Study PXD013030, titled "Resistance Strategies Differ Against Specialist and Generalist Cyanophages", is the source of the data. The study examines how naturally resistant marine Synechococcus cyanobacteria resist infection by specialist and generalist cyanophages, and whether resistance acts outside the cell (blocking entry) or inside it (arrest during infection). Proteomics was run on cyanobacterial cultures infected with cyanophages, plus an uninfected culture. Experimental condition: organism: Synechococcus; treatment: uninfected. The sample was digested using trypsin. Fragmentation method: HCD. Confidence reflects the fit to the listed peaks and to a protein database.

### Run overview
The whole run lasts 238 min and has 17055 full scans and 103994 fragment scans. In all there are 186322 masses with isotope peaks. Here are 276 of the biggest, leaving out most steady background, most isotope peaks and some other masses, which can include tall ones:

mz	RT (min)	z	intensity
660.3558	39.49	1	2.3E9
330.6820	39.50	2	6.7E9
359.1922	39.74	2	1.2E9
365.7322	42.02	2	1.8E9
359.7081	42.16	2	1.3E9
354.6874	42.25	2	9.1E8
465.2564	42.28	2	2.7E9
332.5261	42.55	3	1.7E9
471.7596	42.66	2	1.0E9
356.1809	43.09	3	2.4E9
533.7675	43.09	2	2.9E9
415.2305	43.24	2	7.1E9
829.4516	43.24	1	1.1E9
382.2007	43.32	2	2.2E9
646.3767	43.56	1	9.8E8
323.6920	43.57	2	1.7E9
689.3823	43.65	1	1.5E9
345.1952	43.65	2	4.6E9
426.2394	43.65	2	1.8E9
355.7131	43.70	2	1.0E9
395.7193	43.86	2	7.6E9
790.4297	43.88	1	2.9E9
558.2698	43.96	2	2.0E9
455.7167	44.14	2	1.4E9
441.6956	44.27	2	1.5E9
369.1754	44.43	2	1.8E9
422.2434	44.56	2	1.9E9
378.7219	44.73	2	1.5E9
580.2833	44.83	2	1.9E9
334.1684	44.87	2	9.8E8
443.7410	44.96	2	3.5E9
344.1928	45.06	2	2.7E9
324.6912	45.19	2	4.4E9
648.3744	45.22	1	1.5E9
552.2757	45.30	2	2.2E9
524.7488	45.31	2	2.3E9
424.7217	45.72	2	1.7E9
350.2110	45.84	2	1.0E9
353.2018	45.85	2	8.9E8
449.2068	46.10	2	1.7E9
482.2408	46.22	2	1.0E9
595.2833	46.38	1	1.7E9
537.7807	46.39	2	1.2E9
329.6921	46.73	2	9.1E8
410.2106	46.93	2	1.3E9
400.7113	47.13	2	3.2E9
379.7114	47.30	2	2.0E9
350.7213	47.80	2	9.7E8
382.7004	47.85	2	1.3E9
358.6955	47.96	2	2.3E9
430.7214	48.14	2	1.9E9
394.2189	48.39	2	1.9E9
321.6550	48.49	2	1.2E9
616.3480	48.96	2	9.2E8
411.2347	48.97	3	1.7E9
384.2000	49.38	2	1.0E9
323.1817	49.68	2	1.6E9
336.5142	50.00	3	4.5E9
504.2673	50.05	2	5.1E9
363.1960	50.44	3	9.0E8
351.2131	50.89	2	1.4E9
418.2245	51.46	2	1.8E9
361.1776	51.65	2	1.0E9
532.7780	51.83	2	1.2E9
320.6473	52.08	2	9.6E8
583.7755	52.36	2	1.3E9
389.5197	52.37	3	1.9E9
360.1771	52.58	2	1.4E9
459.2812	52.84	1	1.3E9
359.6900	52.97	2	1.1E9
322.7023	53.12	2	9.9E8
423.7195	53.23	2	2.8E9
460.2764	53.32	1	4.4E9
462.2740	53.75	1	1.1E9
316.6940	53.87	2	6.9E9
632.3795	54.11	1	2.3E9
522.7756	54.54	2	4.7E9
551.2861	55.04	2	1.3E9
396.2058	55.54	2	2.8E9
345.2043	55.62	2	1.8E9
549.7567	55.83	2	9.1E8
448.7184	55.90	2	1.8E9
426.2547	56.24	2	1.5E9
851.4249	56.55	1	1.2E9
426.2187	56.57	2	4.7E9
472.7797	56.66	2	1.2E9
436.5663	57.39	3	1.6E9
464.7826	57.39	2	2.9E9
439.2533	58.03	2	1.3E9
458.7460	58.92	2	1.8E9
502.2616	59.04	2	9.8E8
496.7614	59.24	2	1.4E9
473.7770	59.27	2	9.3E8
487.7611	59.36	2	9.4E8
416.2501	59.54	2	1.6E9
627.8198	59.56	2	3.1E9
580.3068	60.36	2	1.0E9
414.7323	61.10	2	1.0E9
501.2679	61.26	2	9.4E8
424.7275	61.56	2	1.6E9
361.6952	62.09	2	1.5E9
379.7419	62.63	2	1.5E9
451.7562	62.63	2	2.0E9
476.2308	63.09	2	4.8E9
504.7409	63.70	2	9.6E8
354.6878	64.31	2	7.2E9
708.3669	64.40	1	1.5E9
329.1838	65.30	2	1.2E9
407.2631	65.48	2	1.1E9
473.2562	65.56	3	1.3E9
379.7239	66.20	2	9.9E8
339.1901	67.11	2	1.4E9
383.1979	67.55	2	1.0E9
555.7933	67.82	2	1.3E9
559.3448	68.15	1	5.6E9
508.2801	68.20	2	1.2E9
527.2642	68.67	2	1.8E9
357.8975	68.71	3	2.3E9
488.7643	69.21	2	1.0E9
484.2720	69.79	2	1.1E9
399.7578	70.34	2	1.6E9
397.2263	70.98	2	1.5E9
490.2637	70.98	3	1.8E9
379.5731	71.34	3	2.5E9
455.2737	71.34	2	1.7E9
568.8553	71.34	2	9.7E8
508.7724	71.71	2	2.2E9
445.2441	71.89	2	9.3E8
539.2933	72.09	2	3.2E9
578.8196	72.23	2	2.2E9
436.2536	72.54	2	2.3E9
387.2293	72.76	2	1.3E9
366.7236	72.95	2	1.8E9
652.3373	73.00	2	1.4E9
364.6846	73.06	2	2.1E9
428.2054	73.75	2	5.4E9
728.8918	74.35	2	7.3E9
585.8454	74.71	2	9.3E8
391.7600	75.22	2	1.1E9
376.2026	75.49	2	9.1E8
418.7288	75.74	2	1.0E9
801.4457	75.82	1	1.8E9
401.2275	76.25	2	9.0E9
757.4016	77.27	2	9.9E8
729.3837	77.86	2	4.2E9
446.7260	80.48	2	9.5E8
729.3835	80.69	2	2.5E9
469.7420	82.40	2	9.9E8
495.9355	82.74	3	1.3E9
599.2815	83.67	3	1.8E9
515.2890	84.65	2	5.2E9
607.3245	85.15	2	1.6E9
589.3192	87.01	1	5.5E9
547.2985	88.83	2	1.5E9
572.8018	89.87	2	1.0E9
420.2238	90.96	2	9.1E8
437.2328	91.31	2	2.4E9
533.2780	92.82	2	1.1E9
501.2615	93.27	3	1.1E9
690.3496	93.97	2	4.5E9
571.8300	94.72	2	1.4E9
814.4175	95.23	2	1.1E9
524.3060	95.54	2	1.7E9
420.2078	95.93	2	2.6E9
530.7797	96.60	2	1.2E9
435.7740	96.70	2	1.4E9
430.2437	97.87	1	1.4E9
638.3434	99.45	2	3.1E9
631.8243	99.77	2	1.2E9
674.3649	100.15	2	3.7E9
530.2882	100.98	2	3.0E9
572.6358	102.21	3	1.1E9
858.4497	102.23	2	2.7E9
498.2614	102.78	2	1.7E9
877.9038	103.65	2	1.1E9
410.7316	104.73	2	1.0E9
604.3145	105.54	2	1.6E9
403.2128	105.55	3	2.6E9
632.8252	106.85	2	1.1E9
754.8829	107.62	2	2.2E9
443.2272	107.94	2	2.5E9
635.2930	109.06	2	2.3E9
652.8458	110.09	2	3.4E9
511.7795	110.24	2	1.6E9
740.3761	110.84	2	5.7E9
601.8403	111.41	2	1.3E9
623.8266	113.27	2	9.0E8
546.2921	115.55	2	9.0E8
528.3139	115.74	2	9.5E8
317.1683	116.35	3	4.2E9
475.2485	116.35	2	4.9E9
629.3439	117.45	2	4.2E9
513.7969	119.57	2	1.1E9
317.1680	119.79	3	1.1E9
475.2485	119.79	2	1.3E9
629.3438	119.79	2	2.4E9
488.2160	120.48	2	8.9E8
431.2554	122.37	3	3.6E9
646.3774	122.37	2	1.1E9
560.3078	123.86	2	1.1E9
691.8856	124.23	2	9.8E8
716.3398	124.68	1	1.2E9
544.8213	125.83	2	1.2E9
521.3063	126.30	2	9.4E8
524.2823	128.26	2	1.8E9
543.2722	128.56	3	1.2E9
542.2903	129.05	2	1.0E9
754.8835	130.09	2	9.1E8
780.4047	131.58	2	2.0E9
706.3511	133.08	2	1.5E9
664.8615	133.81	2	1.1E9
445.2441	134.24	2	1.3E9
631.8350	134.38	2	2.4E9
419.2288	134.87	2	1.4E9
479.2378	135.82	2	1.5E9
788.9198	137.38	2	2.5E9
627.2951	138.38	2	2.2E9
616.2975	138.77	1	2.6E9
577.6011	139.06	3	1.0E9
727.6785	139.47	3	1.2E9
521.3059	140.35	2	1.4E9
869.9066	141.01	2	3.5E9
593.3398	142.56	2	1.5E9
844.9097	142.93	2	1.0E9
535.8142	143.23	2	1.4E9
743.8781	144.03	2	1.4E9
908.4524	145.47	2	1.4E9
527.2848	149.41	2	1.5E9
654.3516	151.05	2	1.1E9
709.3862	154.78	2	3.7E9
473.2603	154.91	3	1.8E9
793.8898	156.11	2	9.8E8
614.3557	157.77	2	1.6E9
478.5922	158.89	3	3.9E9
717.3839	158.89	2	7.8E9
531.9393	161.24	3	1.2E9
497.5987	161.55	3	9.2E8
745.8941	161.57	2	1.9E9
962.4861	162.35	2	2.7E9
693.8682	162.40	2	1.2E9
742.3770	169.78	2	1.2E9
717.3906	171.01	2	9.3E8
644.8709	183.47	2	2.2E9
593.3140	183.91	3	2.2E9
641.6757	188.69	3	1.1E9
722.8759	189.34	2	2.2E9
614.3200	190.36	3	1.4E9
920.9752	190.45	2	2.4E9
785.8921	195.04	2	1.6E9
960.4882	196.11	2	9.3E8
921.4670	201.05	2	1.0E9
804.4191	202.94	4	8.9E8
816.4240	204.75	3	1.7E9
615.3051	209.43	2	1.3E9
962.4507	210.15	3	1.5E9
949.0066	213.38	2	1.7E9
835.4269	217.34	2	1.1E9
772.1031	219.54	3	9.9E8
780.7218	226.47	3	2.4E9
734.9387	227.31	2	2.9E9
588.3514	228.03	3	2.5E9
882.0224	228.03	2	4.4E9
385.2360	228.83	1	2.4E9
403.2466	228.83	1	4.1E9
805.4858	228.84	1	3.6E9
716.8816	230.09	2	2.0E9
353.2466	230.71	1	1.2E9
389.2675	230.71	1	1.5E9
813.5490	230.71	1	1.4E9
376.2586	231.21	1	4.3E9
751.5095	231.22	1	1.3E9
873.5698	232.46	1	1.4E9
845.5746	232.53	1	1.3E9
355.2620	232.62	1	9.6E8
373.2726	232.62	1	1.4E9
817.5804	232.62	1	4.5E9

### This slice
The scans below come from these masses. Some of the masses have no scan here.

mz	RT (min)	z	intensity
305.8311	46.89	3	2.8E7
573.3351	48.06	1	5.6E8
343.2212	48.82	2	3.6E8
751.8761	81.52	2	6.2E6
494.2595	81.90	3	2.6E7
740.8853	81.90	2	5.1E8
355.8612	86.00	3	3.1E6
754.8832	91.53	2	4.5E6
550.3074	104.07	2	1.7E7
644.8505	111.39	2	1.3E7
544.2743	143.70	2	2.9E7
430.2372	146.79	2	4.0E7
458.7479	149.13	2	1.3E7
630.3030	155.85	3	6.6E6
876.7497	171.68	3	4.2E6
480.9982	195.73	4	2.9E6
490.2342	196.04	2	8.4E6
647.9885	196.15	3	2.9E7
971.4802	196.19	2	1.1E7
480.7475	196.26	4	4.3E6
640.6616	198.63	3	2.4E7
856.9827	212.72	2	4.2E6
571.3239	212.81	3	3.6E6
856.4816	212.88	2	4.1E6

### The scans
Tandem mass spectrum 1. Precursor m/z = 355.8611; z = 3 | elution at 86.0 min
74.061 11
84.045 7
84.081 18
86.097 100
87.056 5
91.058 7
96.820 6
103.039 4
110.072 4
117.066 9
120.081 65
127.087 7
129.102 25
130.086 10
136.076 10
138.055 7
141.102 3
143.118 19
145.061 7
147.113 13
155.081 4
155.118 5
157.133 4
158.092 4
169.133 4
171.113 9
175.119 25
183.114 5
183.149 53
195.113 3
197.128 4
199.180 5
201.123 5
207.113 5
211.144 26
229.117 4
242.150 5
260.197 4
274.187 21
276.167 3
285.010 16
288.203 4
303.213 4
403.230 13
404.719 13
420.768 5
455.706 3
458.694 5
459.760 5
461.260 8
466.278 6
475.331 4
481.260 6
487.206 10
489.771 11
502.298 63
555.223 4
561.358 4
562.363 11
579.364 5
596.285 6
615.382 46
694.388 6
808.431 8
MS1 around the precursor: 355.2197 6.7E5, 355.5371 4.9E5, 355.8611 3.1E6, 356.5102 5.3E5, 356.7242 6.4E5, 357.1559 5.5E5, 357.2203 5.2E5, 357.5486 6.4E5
Top candidate: SGLNDLYKR 99%
Peak labels:
84.08 immonium K-NH3
86.10 immonium L/I
87.06 immonium N
117.07 a2
136.08 immonium Y
145.06 b2
158.09 y1-NH3
175.12 y1
303.21 y2
404.72 y6^2+
461.26 y7^2+
466.28 y3
481.26 y8-NH3^2+
489.77 y8^2+
579.36 y4
694.39 y5
808.43 y6

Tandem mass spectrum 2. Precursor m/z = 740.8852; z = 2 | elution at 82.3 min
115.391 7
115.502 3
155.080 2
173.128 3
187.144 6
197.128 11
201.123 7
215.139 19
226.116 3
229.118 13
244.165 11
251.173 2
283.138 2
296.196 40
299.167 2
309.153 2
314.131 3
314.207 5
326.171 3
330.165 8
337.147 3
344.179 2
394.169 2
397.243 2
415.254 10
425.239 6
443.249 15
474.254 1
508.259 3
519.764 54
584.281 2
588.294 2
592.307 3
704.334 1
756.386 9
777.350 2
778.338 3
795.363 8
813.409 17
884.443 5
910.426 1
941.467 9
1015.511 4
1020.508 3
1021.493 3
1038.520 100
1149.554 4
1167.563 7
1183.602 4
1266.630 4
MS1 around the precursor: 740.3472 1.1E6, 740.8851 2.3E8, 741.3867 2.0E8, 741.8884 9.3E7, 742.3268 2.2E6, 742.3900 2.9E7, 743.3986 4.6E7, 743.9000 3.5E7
Top candidate: LTVEPGAGPANTEPK 99%
Peak labels:
155.08 int. PG
173.13 int. TV-CO
187.14 a2
197.13 b2-H2O
201.12 int. TV
215.14 b2
226.12 int. PGA
229.12 int. VE
244.17 y2
283.14 int. PAN
296.20 b3-H2O
314.21 b3
326.17 int. VEP
330.17 int. TVE
415.25 a4
425.24 b4-H2O
443.25 b4
474.25 y4
519.76 y11^2+
584.28 y12^2+
588.29 y5
756.39 y7
813.41 y8
884.44 y9
941.47 y10
1020.51 y11-H2O
1021.49 y11-NH3
1038.52 y11
1149.55 y12-H2O
1167.56 y12
1266.63 y13

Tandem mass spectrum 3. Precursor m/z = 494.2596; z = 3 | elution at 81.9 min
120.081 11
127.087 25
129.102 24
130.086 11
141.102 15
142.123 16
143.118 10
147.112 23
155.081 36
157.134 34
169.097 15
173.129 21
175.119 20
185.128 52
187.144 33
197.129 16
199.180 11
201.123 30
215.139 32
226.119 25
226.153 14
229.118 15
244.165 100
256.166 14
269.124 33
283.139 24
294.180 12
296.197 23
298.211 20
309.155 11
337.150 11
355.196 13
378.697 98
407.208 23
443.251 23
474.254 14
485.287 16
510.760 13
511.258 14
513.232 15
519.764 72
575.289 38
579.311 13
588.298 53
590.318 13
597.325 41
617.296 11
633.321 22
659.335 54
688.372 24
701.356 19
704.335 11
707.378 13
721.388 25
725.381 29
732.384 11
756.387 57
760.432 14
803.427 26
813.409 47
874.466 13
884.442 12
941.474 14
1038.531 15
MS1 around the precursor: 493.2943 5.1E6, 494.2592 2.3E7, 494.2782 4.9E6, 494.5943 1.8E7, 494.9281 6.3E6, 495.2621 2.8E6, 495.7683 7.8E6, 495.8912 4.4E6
Same neutral mass as scan 2, in a different charge state and at about the same time. Recurring here: that scan's y2, y4, y5, y7, y8, y9, y10 and y11^2+.
Top candidate: LTVEPGAGPANTEPK 99%
Peak labels:
127.09 int. PG-CO
129.10 y1-H2O
130.09 y1-NH3
141.10 int. PA-CO
147.11 y1
155.08 int. PG
169.10 int. PA
173.13 int. TV-CO
187.14 a2
197.13 b2-H2O
201.12 int. TV
215.14 b2
226.12 int. PGA
226.15 y2-H2O
229.12 y4-NH3^2+
244.17 y2
283.14 int. PAN
296.20 b3-H2O
355.20 y3-H2O
378.70 y7^2+
407.21 y8^2+
443.25 b4
474.25 y4
510.76 y11-H2O^2+
511.26 y11-H2O^2+ iso1
513.23 int. PANTE
519.76 y11^2+
579.31 b6-H2O
588.30 y5
597.33 b6
659.34 y6
707.38 b8-H2O
725.38 b8
756.39 y7
813.41 y8
884.44 y9
941.47 y10

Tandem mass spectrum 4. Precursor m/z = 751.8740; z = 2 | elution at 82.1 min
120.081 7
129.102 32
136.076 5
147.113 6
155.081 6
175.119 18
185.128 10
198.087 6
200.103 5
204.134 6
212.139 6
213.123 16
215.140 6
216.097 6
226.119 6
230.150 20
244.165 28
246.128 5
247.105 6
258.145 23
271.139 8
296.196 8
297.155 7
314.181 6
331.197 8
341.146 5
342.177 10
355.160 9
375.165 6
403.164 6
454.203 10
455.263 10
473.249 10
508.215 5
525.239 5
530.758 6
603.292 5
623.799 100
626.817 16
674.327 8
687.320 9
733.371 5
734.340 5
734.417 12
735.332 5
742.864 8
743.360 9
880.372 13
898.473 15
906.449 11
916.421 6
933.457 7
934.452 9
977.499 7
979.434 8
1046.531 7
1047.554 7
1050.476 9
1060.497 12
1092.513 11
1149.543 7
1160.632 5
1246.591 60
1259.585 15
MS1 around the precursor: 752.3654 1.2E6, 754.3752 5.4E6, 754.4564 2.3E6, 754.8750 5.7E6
Top candidate: unidentified

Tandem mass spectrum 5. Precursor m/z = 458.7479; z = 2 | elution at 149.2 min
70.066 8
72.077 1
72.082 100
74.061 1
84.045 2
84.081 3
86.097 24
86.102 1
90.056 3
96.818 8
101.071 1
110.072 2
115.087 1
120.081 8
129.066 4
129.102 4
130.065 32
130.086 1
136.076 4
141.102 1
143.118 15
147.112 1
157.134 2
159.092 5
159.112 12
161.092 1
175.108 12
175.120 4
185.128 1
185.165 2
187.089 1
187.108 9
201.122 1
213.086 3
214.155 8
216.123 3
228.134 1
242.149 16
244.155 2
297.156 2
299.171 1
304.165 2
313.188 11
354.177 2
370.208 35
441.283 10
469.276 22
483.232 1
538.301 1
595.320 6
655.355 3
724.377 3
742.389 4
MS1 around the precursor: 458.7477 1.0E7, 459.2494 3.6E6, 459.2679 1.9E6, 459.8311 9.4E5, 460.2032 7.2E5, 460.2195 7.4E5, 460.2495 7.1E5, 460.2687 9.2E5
Top candidate: [+57.0215]-IAAGVWSVG 75%
Peak labels:
72.08 immonium V
86.10 immonium L/I
101.07 int. AG-CO
129.07 int. AG
143.12 a1
159.09 immonium W
159.11 int. SV-CO
175.11 y2
187.11 int. SV
214.16 a2
228.13 int. AGV
242.15 b2
299.17 int. AAGV
313.19 b3
370.21 b4
441.28 a5
469.28 b5
655.36 b6
724.38 b7-H2O
742.39 b7

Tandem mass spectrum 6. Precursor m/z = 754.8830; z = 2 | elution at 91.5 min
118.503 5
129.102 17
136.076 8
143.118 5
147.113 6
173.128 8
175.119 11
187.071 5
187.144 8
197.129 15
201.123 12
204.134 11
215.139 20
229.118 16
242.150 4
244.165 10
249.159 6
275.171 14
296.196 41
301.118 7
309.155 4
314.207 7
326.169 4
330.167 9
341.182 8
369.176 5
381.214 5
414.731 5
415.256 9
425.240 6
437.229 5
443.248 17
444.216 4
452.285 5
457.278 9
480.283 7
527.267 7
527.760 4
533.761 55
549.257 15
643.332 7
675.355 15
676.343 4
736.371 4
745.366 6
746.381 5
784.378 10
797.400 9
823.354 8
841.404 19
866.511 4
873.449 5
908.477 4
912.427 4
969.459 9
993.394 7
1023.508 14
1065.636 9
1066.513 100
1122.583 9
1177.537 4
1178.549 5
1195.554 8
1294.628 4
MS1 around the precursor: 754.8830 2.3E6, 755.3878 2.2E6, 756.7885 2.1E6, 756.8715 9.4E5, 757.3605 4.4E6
Relative to scan 3, the neutral mass is about 27.99 Da heavier. The peaks in common include that scan's b2, b4, y1 and y2. Moved by the same mass, divided by the ion's charge: that scan's y7 to 784.38, y8 to 841.40, y10 to 969.46, y11^2+ to 533.76.
Top candidate: LTVEPGAGPANT[+27.9949]EPK 85%
Peak labels:
129.10 y1-H2O
147.11 y1
173.13 int. TV-CO
187.14 a2
197.13 b2-H2O
201.12 int. TV
215.14 b2
229.12 int. VE
244.17 y2
296.20 b3-H2O
314.21 b3
326.17 int. VEP
330.17 int. TVE
415.26 a4
425.24 b4-H2O
443.25 b4
533.76 y11^2+
784.38 y7
841.40 y8
969.46 y10
1066.51 y11
1177.54 y12-H2O
1178.55 y12-H2O iso1
1195.55 y12
1294.63 y13

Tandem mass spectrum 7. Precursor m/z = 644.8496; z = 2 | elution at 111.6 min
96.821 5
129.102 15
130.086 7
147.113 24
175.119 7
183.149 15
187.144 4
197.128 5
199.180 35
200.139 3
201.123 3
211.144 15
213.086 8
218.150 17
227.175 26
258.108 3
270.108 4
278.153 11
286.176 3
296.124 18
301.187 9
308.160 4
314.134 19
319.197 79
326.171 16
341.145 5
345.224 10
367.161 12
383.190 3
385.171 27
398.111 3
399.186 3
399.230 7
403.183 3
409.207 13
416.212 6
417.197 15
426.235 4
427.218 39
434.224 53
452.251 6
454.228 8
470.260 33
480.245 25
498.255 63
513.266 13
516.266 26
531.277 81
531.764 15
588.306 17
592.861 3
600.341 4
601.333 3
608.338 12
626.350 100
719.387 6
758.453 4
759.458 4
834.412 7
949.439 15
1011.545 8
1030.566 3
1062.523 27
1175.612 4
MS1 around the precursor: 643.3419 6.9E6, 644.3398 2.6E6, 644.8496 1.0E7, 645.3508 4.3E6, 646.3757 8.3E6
Top candidate: ILLDDGRVEMK 99%
Peak labels:
129.10 y1-H2O
130.09 y1-NH3
147.11 y1
199.18 a2
227.18 b2
278.15 y2
531.76 y9^2+
588.31 y10^2+
719.39 y6
834.41 y7
949.44 y8
1011.55 b9
1062.52 y9
1175.61 y10

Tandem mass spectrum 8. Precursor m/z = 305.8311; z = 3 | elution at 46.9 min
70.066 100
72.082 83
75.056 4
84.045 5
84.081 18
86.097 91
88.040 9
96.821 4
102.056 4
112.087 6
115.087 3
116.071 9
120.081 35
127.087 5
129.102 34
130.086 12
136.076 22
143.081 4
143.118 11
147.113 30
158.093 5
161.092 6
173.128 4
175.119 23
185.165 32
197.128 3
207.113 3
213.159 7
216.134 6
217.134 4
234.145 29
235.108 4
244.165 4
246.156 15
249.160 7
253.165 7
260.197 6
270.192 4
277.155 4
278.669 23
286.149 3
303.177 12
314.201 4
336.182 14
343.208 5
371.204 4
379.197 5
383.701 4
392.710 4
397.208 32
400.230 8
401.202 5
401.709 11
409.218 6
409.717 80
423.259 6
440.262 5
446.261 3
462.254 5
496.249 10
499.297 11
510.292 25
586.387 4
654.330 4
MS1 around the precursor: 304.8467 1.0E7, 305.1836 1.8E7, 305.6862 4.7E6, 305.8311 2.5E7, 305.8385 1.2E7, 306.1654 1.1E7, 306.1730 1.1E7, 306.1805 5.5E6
Top candidate: PFDRPQR 99%
Peak labels:
70.07 immonium P
84.05 immonium Q-NH3
88.04 immonium D
112.09 immonium R-NH3
120.08 immonium F
158.09 y1-NH3
175.12 y1
217.13 a2
278.67 y4^2+
286.15 y2-NH3
303.18 y2
336.18 y5^2+
400.23 y3
401.20 y6-NH3^2+
409.72 y6^2+
654.33 y5-NH3

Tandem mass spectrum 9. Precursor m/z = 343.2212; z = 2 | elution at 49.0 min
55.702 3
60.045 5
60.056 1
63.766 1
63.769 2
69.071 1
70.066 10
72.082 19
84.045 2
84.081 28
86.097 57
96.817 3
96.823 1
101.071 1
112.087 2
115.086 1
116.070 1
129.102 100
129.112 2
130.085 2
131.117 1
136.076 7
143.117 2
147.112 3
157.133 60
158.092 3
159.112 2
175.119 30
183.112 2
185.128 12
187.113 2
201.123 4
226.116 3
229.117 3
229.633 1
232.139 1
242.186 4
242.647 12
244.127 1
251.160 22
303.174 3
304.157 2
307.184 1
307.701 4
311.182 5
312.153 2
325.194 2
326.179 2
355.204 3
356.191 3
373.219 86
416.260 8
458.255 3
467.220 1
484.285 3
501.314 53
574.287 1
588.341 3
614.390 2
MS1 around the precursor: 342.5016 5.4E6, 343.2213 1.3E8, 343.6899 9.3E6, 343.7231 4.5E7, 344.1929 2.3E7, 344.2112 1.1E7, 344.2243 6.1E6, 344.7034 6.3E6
Top candidate: AIGLVGR 75%
Peak labels:
72.08 immonium V
86.10 immonium L/I
112.09 immonium R-NH3
129.11 immonium R
157.13 a2
158.09 y1-NH3
175.12 y1
185.13 b2
232.14 y2
242.65 y5-NH3^2+
251.16 y5^2+
307.70 y6^2+
484.29 y5-NH3
501.31 y5

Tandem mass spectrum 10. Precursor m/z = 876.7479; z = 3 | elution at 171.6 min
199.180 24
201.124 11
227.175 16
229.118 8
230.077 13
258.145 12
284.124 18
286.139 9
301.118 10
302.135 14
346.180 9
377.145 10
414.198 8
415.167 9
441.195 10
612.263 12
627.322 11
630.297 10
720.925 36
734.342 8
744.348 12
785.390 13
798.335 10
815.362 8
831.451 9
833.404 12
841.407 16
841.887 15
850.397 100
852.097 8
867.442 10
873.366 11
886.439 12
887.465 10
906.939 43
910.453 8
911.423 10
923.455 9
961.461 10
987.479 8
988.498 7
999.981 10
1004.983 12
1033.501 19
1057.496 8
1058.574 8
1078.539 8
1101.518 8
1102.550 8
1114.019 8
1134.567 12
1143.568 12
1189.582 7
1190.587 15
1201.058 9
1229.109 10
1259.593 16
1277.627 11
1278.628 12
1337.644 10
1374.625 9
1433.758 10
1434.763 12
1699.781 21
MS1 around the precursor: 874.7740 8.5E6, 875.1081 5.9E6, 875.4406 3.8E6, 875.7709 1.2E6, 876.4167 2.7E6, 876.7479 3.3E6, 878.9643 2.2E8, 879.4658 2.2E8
Top candidate: ATEVNNWLPDLDGTNTTSAHDLSR isolated at M+1 99%
Peak labels:
201.12 int. LS
229.12 int. EV
284.12 b3-H2O
286.14 int. LDG
302.14 b3
441.20 int. PDLD
612.26 b6-NH3
627.32 y5
630.30 y12^2+
744.35 y14^2+
785.39 y7
798.34 b7-NH3
815.36 b7
841.41 y16-H2O^2+
841.89 y16-NH3^2+
850.40 y16^2+
886.44 y8
906.94 y17^2+
910.45 b8-H2O
911.42 b8-NH3
987.48 y9
999.98 y18^2+
1101.52 y10
1114.02 y20^2+
1259.59 y12
1374.63 y13
1699.78 y16

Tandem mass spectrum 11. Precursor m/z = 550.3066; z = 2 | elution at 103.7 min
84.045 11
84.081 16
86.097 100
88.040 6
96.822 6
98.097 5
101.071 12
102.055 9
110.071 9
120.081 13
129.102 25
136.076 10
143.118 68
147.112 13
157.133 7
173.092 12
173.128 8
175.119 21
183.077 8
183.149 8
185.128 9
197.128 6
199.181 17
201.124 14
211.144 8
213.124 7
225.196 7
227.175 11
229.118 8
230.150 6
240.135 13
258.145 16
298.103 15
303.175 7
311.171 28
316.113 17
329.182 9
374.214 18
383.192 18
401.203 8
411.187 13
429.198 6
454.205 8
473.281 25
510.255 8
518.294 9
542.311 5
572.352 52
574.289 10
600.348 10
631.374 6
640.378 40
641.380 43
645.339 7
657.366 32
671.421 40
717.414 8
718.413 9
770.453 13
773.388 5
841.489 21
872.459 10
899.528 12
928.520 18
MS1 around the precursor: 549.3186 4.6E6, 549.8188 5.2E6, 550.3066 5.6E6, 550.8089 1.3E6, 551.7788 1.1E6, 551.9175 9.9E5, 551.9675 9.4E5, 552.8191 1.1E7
Top candidate: EADIVVVAAGR 99%
Peak labels:
84.05 immonium E-H2O
86.10 immonium L/I
88.04 immonium D
102.06 a1
173.09 a2
175.12 y1
183.08 b2-H2O
298.10 b3-H2O
303.18 y3
316.11 b3
374.21 y4
401.20 a4
411.19 b4-H2O
429.20 b4
473.28 y5
510.26 b5-H2O
572.35 y6
671.42 y7
899.53 y9

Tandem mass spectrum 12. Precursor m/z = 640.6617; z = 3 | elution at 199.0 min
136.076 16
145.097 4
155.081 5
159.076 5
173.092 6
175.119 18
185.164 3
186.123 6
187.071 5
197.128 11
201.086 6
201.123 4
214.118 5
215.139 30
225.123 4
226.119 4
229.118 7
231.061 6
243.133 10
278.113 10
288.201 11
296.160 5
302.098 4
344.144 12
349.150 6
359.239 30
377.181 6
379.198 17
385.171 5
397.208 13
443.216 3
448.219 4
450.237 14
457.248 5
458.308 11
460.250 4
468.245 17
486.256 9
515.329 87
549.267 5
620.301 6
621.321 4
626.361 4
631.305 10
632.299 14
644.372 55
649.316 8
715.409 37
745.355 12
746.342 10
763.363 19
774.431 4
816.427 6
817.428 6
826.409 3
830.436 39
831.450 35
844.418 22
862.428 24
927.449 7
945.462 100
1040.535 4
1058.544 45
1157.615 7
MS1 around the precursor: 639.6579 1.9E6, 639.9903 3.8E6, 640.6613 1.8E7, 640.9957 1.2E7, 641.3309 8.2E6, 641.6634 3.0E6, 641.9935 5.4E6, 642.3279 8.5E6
Top candidate: EIATAYNVLDDAEGVALR 99%
Peak labels:
136.08 immonium Y
145.10 int. AT-CO
155.08 int. AT-H2O
159.08 int. DA-CO
173.09 int. AT
175.12 y1
186.12 int. NV-CO
187.07 int. DA
201.09 int. AE
201.12 int. LD-CO
214.12 int. NV
215.14 a2
225.12 b2-H2O
229.12 int. LD
231.06 int. DD
243.13 b2
278.11 int. YN
288.20 y2
296.16 b3-H2O
302.10 int. DDA
344.14 int. LDD
349.15 int. AYN
359.24 y3
377.18 int. YNV
397.21 b4-H2O
443.22 int. VLDD
448.22 int. AYNV
458.31 y4
468.25 b5-H2O
486.26 b5
515.33 y5
621.32 a6
626.36 y6-H2O
631.31 b6-H2O
644.37 y6
649.32 b6
715.41 y7
745.36 b7-H2O
763.36 b7
830.44 y8
844.42 b8-H2O
862.43 b8
927.45 y9-H2O
945.46 y9
1040.54 y10-H2O
1058.54 y10
1157.62 y11

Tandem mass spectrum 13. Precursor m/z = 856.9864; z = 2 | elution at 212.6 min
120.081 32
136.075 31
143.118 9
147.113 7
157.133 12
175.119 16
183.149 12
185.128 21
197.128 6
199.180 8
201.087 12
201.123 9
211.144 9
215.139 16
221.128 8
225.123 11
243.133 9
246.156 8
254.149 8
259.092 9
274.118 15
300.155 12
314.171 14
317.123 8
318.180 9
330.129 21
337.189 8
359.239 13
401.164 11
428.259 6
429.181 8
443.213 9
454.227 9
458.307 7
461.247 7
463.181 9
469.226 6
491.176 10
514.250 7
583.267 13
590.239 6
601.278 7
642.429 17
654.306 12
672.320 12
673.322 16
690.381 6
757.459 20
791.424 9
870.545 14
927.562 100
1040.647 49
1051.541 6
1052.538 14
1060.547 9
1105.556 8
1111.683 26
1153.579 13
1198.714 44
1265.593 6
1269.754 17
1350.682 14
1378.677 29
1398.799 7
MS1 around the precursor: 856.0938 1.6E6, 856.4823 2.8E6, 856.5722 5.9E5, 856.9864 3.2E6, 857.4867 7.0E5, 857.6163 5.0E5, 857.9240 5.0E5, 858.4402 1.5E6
Top candidate: LAEEASALGLDALVLAR isolated at M+1 99%
Peak labels:
157.13 a2
175.12 y1
185.13 b2
201.09 int. AE
246.16 y2
259.09 int. EE
300.16 int. LDA
314.17 b3
330.13 int. AEE
359.24 y3
401.16 int. AEEA
443.21 b4
458.31 y4
514.25 b5
583.27 b6-H2O
601.28 b6
642.43 y6
654.31 b7-H2O
672.32 b7
673.32 b7 iso1
757.46 y7
791.42 y16-NH3^2+
870.55 y8
927.56 y9
1040.65 y10
1111.68 y11
1198.71 y12
1269.75 y13
1398.80 y14

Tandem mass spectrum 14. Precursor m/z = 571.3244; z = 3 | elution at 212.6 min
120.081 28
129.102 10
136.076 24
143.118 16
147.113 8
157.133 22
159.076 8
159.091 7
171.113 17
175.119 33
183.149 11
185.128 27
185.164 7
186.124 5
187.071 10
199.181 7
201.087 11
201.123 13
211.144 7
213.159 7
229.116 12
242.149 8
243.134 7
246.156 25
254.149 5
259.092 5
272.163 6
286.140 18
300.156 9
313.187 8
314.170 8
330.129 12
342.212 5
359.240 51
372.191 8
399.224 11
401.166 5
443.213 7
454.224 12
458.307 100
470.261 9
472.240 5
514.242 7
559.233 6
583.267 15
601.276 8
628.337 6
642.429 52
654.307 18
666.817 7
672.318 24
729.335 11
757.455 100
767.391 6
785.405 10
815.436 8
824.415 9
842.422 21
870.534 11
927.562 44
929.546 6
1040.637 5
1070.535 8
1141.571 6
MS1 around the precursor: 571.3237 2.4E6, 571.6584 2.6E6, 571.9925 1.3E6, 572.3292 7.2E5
Top candidate: LAEEASALGLDALVLAR 99%
Peak labels:
143.12 int. LG-CO
157.13 a2
159.08 int. AS
171.11 int. LG
175.12 y1
185.13 b2
185.16 int. LV-CO
187.07 int. DA
201.09 int. AE
201.12 int. LD-CO
213.16 int. LV
229.12 int. LD
242.15 int. ALG
246.16 y2
259.09 int. EE
286.14 int. GLD
300.16 int. LDA
314.17 b3
330.13 int. AEE
342.21 y3-NH3
359.24 y3
399.22 int. LGLD
401.17 int. AEEA
443.21 b4
458.31 y4
583.27 b6-H2O
601.28 b6
642.43 y6
654.31 b7-H2O
672.32 b7
757.46 y7
767.39 b8-H2O
785.41 b8
824.42 b9-H2O
842.42 b9
870.53 y8
927.56 y9
1040.64 y10
1070.54 b11
1141.57 b12

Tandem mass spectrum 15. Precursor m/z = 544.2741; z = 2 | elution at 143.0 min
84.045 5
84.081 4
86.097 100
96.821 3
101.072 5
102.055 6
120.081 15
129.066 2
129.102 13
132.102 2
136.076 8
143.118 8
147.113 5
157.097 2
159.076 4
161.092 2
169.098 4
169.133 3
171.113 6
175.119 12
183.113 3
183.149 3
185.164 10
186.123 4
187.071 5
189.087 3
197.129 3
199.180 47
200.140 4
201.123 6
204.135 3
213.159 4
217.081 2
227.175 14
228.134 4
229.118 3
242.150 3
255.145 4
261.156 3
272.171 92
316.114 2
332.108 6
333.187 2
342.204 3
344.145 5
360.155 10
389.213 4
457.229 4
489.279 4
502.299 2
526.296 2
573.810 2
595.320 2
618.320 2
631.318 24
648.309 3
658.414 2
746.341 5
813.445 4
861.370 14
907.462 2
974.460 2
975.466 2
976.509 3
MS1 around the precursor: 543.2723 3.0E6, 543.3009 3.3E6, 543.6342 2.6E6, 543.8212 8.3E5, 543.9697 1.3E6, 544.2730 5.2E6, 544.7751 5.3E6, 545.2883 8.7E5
Top candidate: LLDDPFDPR 99%
Peak labels:
86.10 immonium L/I
120.08 immonium F
175.12 y1
199.18 a2
201.12 int. LD-CO
227.18 b2
229.12 int. LD
255.15 y2-NH3
272.17 y2
342.20 b3
344.15 int. LDD
360.16 int. DPF
457.23 b4
631.32 y5
746.34 y6
861.37 y7
974.46 y8
975.47 y8 iso1

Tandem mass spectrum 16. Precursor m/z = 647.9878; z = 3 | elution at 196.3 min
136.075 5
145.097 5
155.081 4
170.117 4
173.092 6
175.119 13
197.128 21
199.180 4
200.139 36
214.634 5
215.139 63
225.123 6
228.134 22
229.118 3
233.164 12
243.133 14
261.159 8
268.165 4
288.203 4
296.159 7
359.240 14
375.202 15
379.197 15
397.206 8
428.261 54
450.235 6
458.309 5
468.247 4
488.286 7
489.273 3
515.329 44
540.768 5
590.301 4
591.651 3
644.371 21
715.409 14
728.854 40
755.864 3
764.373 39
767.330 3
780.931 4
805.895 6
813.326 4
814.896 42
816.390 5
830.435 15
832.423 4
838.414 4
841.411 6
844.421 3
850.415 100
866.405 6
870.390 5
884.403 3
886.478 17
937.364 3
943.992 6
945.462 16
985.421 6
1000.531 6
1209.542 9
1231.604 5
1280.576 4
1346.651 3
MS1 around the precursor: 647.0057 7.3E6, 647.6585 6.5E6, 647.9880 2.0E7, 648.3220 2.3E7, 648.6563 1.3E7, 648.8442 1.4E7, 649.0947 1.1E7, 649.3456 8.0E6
Relative to scan 12, the neutral mass is about 21.98 Da heavier. Shared peaks include scan 12's y1, y2, y3, y4, y5, y6, y7 and y8.
Top candidate: EIATAYNVLDDAEGVALR plus a sodium ion in place of a proton (+21.982 Da), site not determined 90%
Peak labels:
136.08 immonium Y
145.10 int. AT-CO
155.08 int. AT-H2O
173.09 int. AT
175.12 y1
215.14 a2
225.12 b2-H2O
228.13 int. GVA
243.13 b2
288.20 y2
296.16 b3-H2O
359.24 y3
397.21 b4-H2O
458.31 y4
468.25 b5-H2O
515.33 y5
540.77 y10^2+
590.30 y11^2+
644.37 y6
715.41 y7
728.85 y13^2+
755.86 y14-NH3^2+
764.37 y14^2+
805.90 y15-H2O^2+
814.90 y15^2+
830.44 y8
841.41 y16-H2O^2+
844.42 b8-H2O
850.42 y16^2+
1209.54 b11-H2O
1280.58 b12-H2O

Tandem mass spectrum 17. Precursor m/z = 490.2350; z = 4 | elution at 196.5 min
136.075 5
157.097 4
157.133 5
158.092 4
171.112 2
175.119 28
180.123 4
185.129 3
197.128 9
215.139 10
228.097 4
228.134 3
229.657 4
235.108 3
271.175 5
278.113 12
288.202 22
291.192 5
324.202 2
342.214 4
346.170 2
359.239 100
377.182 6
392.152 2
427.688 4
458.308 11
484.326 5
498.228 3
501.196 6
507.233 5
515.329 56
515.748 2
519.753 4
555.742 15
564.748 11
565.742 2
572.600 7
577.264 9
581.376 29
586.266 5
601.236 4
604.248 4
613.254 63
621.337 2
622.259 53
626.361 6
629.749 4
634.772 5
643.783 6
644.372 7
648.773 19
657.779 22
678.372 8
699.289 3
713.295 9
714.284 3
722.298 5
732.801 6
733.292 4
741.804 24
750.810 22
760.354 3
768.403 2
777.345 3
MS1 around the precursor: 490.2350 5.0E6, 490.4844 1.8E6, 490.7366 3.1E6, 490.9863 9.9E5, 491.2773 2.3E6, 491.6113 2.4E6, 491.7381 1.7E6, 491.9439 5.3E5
Top candidate: EIATAYNVLDDAEGVALR, carrying a calcium ion in place of two protons (+37.947 Da) at an undetermined site 40%
Peak labels:
136.08 immonium Y
158.09 y1-NH3
175.12 y1
180.12 y3^2+
215.14 a2
228.13 int. GVA
229.66 y4^2+
271.18 y2-NH3
288.20 y2
342.21 y3-NH3
359.24 y3
377.18 int. YNV
458.31 y4
515.33 y5
626.36 y6-H2O
644.37 y6

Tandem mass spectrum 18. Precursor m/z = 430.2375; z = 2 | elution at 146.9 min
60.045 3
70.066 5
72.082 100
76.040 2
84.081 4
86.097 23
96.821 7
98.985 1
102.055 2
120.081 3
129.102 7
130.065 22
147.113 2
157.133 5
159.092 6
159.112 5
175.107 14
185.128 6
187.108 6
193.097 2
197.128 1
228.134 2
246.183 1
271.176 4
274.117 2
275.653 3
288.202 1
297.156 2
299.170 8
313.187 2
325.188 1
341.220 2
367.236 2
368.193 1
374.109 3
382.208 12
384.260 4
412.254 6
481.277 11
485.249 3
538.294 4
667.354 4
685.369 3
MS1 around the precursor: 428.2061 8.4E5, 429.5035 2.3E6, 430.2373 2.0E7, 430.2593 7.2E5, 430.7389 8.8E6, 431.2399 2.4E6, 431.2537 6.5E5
Top candidate: IAAGVWSVG 99%
Peak labels:
60.05 immonium S
72.08 immonium V
76.04 y1
86.10 immonium L/I
157.13 a2
159.09 immonium W
159.11 int. SV-CO
175.11 y2
185.13 b2
187.11 int. SV
228.13 int. AGV
274.12 int. WS
299.17 int. AAGV
313.19 b4
384.26 a5
412.25 b5
667.35 b7-H2O
685.37 b7

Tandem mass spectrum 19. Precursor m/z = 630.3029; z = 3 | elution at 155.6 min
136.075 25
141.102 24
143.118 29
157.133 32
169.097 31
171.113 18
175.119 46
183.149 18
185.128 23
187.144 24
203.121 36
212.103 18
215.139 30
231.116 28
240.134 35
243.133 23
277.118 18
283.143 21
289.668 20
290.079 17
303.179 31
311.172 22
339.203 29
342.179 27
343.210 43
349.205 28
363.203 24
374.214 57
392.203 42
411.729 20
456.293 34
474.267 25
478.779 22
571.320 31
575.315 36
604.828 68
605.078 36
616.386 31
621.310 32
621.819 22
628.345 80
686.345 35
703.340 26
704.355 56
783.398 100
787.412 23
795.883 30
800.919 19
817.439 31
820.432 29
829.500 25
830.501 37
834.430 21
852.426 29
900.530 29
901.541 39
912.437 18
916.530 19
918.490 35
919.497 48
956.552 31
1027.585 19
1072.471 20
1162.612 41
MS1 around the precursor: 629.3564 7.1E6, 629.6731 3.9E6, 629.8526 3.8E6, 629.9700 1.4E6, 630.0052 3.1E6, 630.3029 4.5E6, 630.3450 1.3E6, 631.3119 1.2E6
Top candidate: FELGQQLC[+57.0215]EPDDIPAR isolated at M+1 99%
Peak labels:
175.12 y1
277.12 b2
343.21 y3
392.20 y7^2+
456.29 y4
571.32 y5
686.35 y6
703.34 b6
783.40 y7
912.44 y8
1072.47 y9

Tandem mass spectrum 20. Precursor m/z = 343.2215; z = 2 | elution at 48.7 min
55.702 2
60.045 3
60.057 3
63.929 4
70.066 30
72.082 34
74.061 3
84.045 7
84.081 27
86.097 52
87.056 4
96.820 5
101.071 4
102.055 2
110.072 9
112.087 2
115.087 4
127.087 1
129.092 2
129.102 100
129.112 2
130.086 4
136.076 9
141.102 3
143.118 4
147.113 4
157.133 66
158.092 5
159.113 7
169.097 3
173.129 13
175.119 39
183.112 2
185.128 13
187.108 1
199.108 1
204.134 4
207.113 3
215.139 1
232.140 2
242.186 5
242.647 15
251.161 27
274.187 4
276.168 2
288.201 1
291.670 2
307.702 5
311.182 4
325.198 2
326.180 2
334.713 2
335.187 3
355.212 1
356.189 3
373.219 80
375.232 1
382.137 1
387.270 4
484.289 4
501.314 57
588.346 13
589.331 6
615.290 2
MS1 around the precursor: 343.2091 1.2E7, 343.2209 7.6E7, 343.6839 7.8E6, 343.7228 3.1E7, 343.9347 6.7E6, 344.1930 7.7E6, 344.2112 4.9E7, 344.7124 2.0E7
Top candidate: AIGLVGR 70%
Peak labels:
72.08 immonium V
86.10 immonium L/I
112.09 immonium R-NH3
129.11 immonium R
157.13 a2
158.09 y1-NH3
175.12 y1
185.13 b2
232.14 y2
242.65 y5-NH3^2+
251.16 y5^2+
307.70 y6^2+
484.29 y5-NH3
501.31 y5

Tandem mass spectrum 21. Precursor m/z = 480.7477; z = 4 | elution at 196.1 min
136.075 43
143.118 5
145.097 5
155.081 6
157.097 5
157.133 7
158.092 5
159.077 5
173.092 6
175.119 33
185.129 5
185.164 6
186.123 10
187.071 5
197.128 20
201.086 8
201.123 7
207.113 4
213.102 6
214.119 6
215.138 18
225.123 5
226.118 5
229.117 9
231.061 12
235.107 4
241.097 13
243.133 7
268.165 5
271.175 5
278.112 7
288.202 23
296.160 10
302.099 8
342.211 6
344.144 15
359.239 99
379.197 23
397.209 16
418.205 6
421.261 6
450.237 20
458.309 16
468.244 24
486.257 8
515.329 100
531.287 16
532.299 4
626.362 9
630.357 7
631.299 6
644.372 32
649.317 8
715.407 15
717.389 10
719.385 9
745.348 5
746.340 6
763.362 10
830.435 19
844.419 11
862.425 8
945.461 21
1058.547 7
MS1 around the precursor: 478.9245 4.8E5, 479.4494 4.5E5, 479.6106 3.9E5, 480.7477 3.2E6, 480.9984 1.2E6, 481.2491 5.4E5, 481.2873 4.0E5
The same neutral mass as scan 12, at another charge, but 3 min earlier. Shared peaks include scan 12's y3, y4, y5, y6, y7, y8, y9 and y10.
Top candidate: EIATAYNVLDDAEGVALR 99%
Peak labels:
136.08 immonium Y
145.10 int. AT-CO
155.08 int. AT-H2O
157.10 int. GV
157.13 int. IA-CO
158.09 y1-NH3
159.08 int. DA-CO
173.09 int. AT
175.12 y1
185.13 int. IA
186.12 int. NV-CO
187.07 int. DA
201.09 int. AE
201.12 int. LD-CO
207.11 int. AY-CO
214.12 int. NV
215.14 a2
225.12 b2-H2O
229.12 int. LD
231.06 int. DD
235.11 int. AY
243.13 b2
271.18 y2-NH3
278.11 int. YN
288.20 y2
296.16 b3-H2O
302.10 int. DDA
342.21 y3-NH3
344.14 int. LDD
359.24 y3
397.21 b4-H2O
458.31 y4
468.24 b5-H2O
486.26 b5
515.33 y5
626.36 y6-H2O
644.37 y6
649.32 b6
715.41 y7
745.35 b7-H2O
746.34 b7-NH3
763.36 b7
830.44 y8
844.42 b8-H2O
862.43 b8
945.46 y9
1058.55 y10

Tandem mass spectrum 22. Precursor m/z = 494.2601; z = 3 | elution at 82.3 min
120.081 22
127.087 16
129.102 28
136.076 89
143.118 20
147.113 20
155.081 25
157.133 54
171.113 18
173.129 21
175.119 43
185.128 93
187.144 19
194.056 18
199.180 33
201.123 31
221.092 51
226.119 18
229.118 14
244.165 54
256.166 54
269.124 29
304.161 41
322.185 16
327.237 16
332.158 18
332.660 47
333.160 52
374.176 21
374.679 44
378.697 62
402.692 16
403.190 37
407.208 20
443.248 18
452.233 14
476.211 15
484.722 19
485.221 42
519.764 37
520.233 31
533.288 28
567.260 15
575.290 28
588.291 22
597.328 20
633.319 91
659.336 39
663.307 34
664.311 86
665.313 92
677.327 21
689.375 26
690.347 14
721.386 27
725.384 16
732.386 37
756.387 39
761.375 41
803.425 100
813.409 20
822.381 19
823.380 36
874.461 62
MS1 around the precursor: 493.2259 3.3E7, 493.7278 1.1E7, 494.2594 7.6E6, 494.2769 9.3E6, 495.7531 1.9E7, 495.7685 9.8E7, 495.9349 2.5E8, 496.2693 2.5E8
Same precursor as scan 3 and at about the same time. Recurring here: scan 3's y1, y2, y6, y7, y7^2+, y8, y8^2+ and y11^2+.
Top candidate: LTVEPGAGPANTEPK 99%
Peak labels:
129.10 y1-H2O
147.11 y1
187.14 a2
229.12 y4-NH3^2+
244.17 y2
378.70 y7^2+
407.21 y8^2+
443.25 b4
519.76 y11^2+
597.33 b6
659.34 y6
725.38 b8
756.39 y7
813.41 y8

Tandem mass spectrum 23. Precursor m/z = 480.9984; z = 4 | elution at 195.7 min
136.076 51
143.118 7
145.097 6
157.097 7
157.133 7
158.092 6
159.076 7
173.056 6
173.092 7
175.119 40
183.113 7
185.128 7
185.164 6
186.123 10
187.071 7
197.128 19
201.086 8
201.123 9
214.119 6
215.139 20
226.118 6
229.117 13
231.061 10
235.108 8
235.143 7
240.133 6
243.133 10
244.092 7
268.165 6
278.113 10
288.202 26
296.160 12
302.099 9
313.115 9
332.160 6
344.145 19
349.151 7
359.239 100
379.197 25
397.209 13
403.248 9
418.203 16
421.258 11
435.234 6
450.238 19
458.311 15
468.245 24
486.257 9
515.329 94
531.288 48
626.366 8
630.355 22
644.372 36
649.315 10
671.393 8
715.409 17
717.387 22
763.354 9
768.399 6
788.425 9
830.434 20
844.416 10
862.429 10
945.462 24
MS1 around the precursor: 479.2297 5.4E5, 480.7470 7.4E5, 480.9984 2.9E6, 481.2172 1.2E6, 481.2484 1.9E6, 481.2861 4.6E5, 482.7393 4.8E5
Top candidate: EIATAYNVLDDAEGVALR isolated at M+1 99%
Peak labels:
136.08 immonium Y
145.10 int. AT-CO
157.10 int. GV
157.13 int. IA-CO
158.09 y1-NH3
159.08 int. DA-CO
173.09 int. AT
175.12 y1
185.13 int. IA
186.12 int. NV-CO
187.07 int. DA
201.09 int. AE
201.12 int. LD-CO
214.12 int. NV
215.14 a2
229.12 int. LD
231.06 int. DD
235.11 int. AY
243.13 b2
278.11 int. YN
288.20 y2
296.16 b3-H2O
302.10 int. DDA
344.15 int. LDD
349.15 int. AYN
359.24 y3
397.21 b4-H2O
458.31 y4
468.25 b5-H2O
486.26 b5
515.33 y5
626.37 y6-H2O
644.37 y6
649.32 b6
715.41 y7
763.35 b7
830.43 y8
844.42 b8-H2O
862.43 b8
945.46 y9

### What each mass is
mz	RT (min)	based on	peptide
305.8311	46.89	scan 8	PFDRPQR
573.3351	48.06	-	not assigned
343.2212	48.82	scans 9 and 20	AIGLVGR (uncertain)
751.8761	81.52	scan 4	not assigned
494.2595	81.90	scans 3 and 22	LTVEPGAGPANTEPK
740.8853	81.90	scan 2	LTVEPGAGPANTEPK
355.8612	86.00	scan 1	SGLNDLYKR
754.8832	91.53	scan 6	LTVEPGAGPANT[+27.9949]EPK
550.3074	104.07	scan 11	EADIVVVAAGR
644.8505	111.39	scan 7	ILLDDGRVEMK
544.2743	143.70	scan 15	LLDDPFDPR
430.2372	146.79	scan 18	IAAGVWSVG
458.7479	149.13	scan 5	[+57.0215]-IAAGVWSVG (uncertain)
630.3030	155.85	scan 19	FELGQQLC[+57.0215]EPDDIPAR isolated at M+1
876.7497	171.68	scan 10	ATEVNNWLPDLDGTNTTSAHDLSR isolated at M+1
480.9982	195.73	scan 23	EIATAYNVLDDAEGVALR isolated at M+1
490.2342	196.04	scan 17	EIATAYNVLDDAEGVALR with a calcium ion in place of two protons (+37.947 Da) (unlocalised) (only a guess)
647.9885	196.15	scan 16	EIATAYNVLDDAEGVALR + a sodium ion in place of a proton (+21.982 Da) (site open)
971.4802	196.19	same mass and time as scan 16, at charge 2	EIATAYNVLDDAEGVALR + a sodium ion in place of a proton (+21.982 Da) (site open)
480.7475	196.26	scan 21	EIATAYNVLDDAEGVALR
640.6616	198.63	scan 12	EIATAYNVLDDAEGVALR
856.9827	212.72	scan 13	LAEEASALGLDALVLAR isolated at M+1
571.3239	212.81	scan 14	LAEEASALGLDALVLAR
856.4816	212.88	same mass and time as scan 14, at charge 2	LAEEASALGLDALVLAR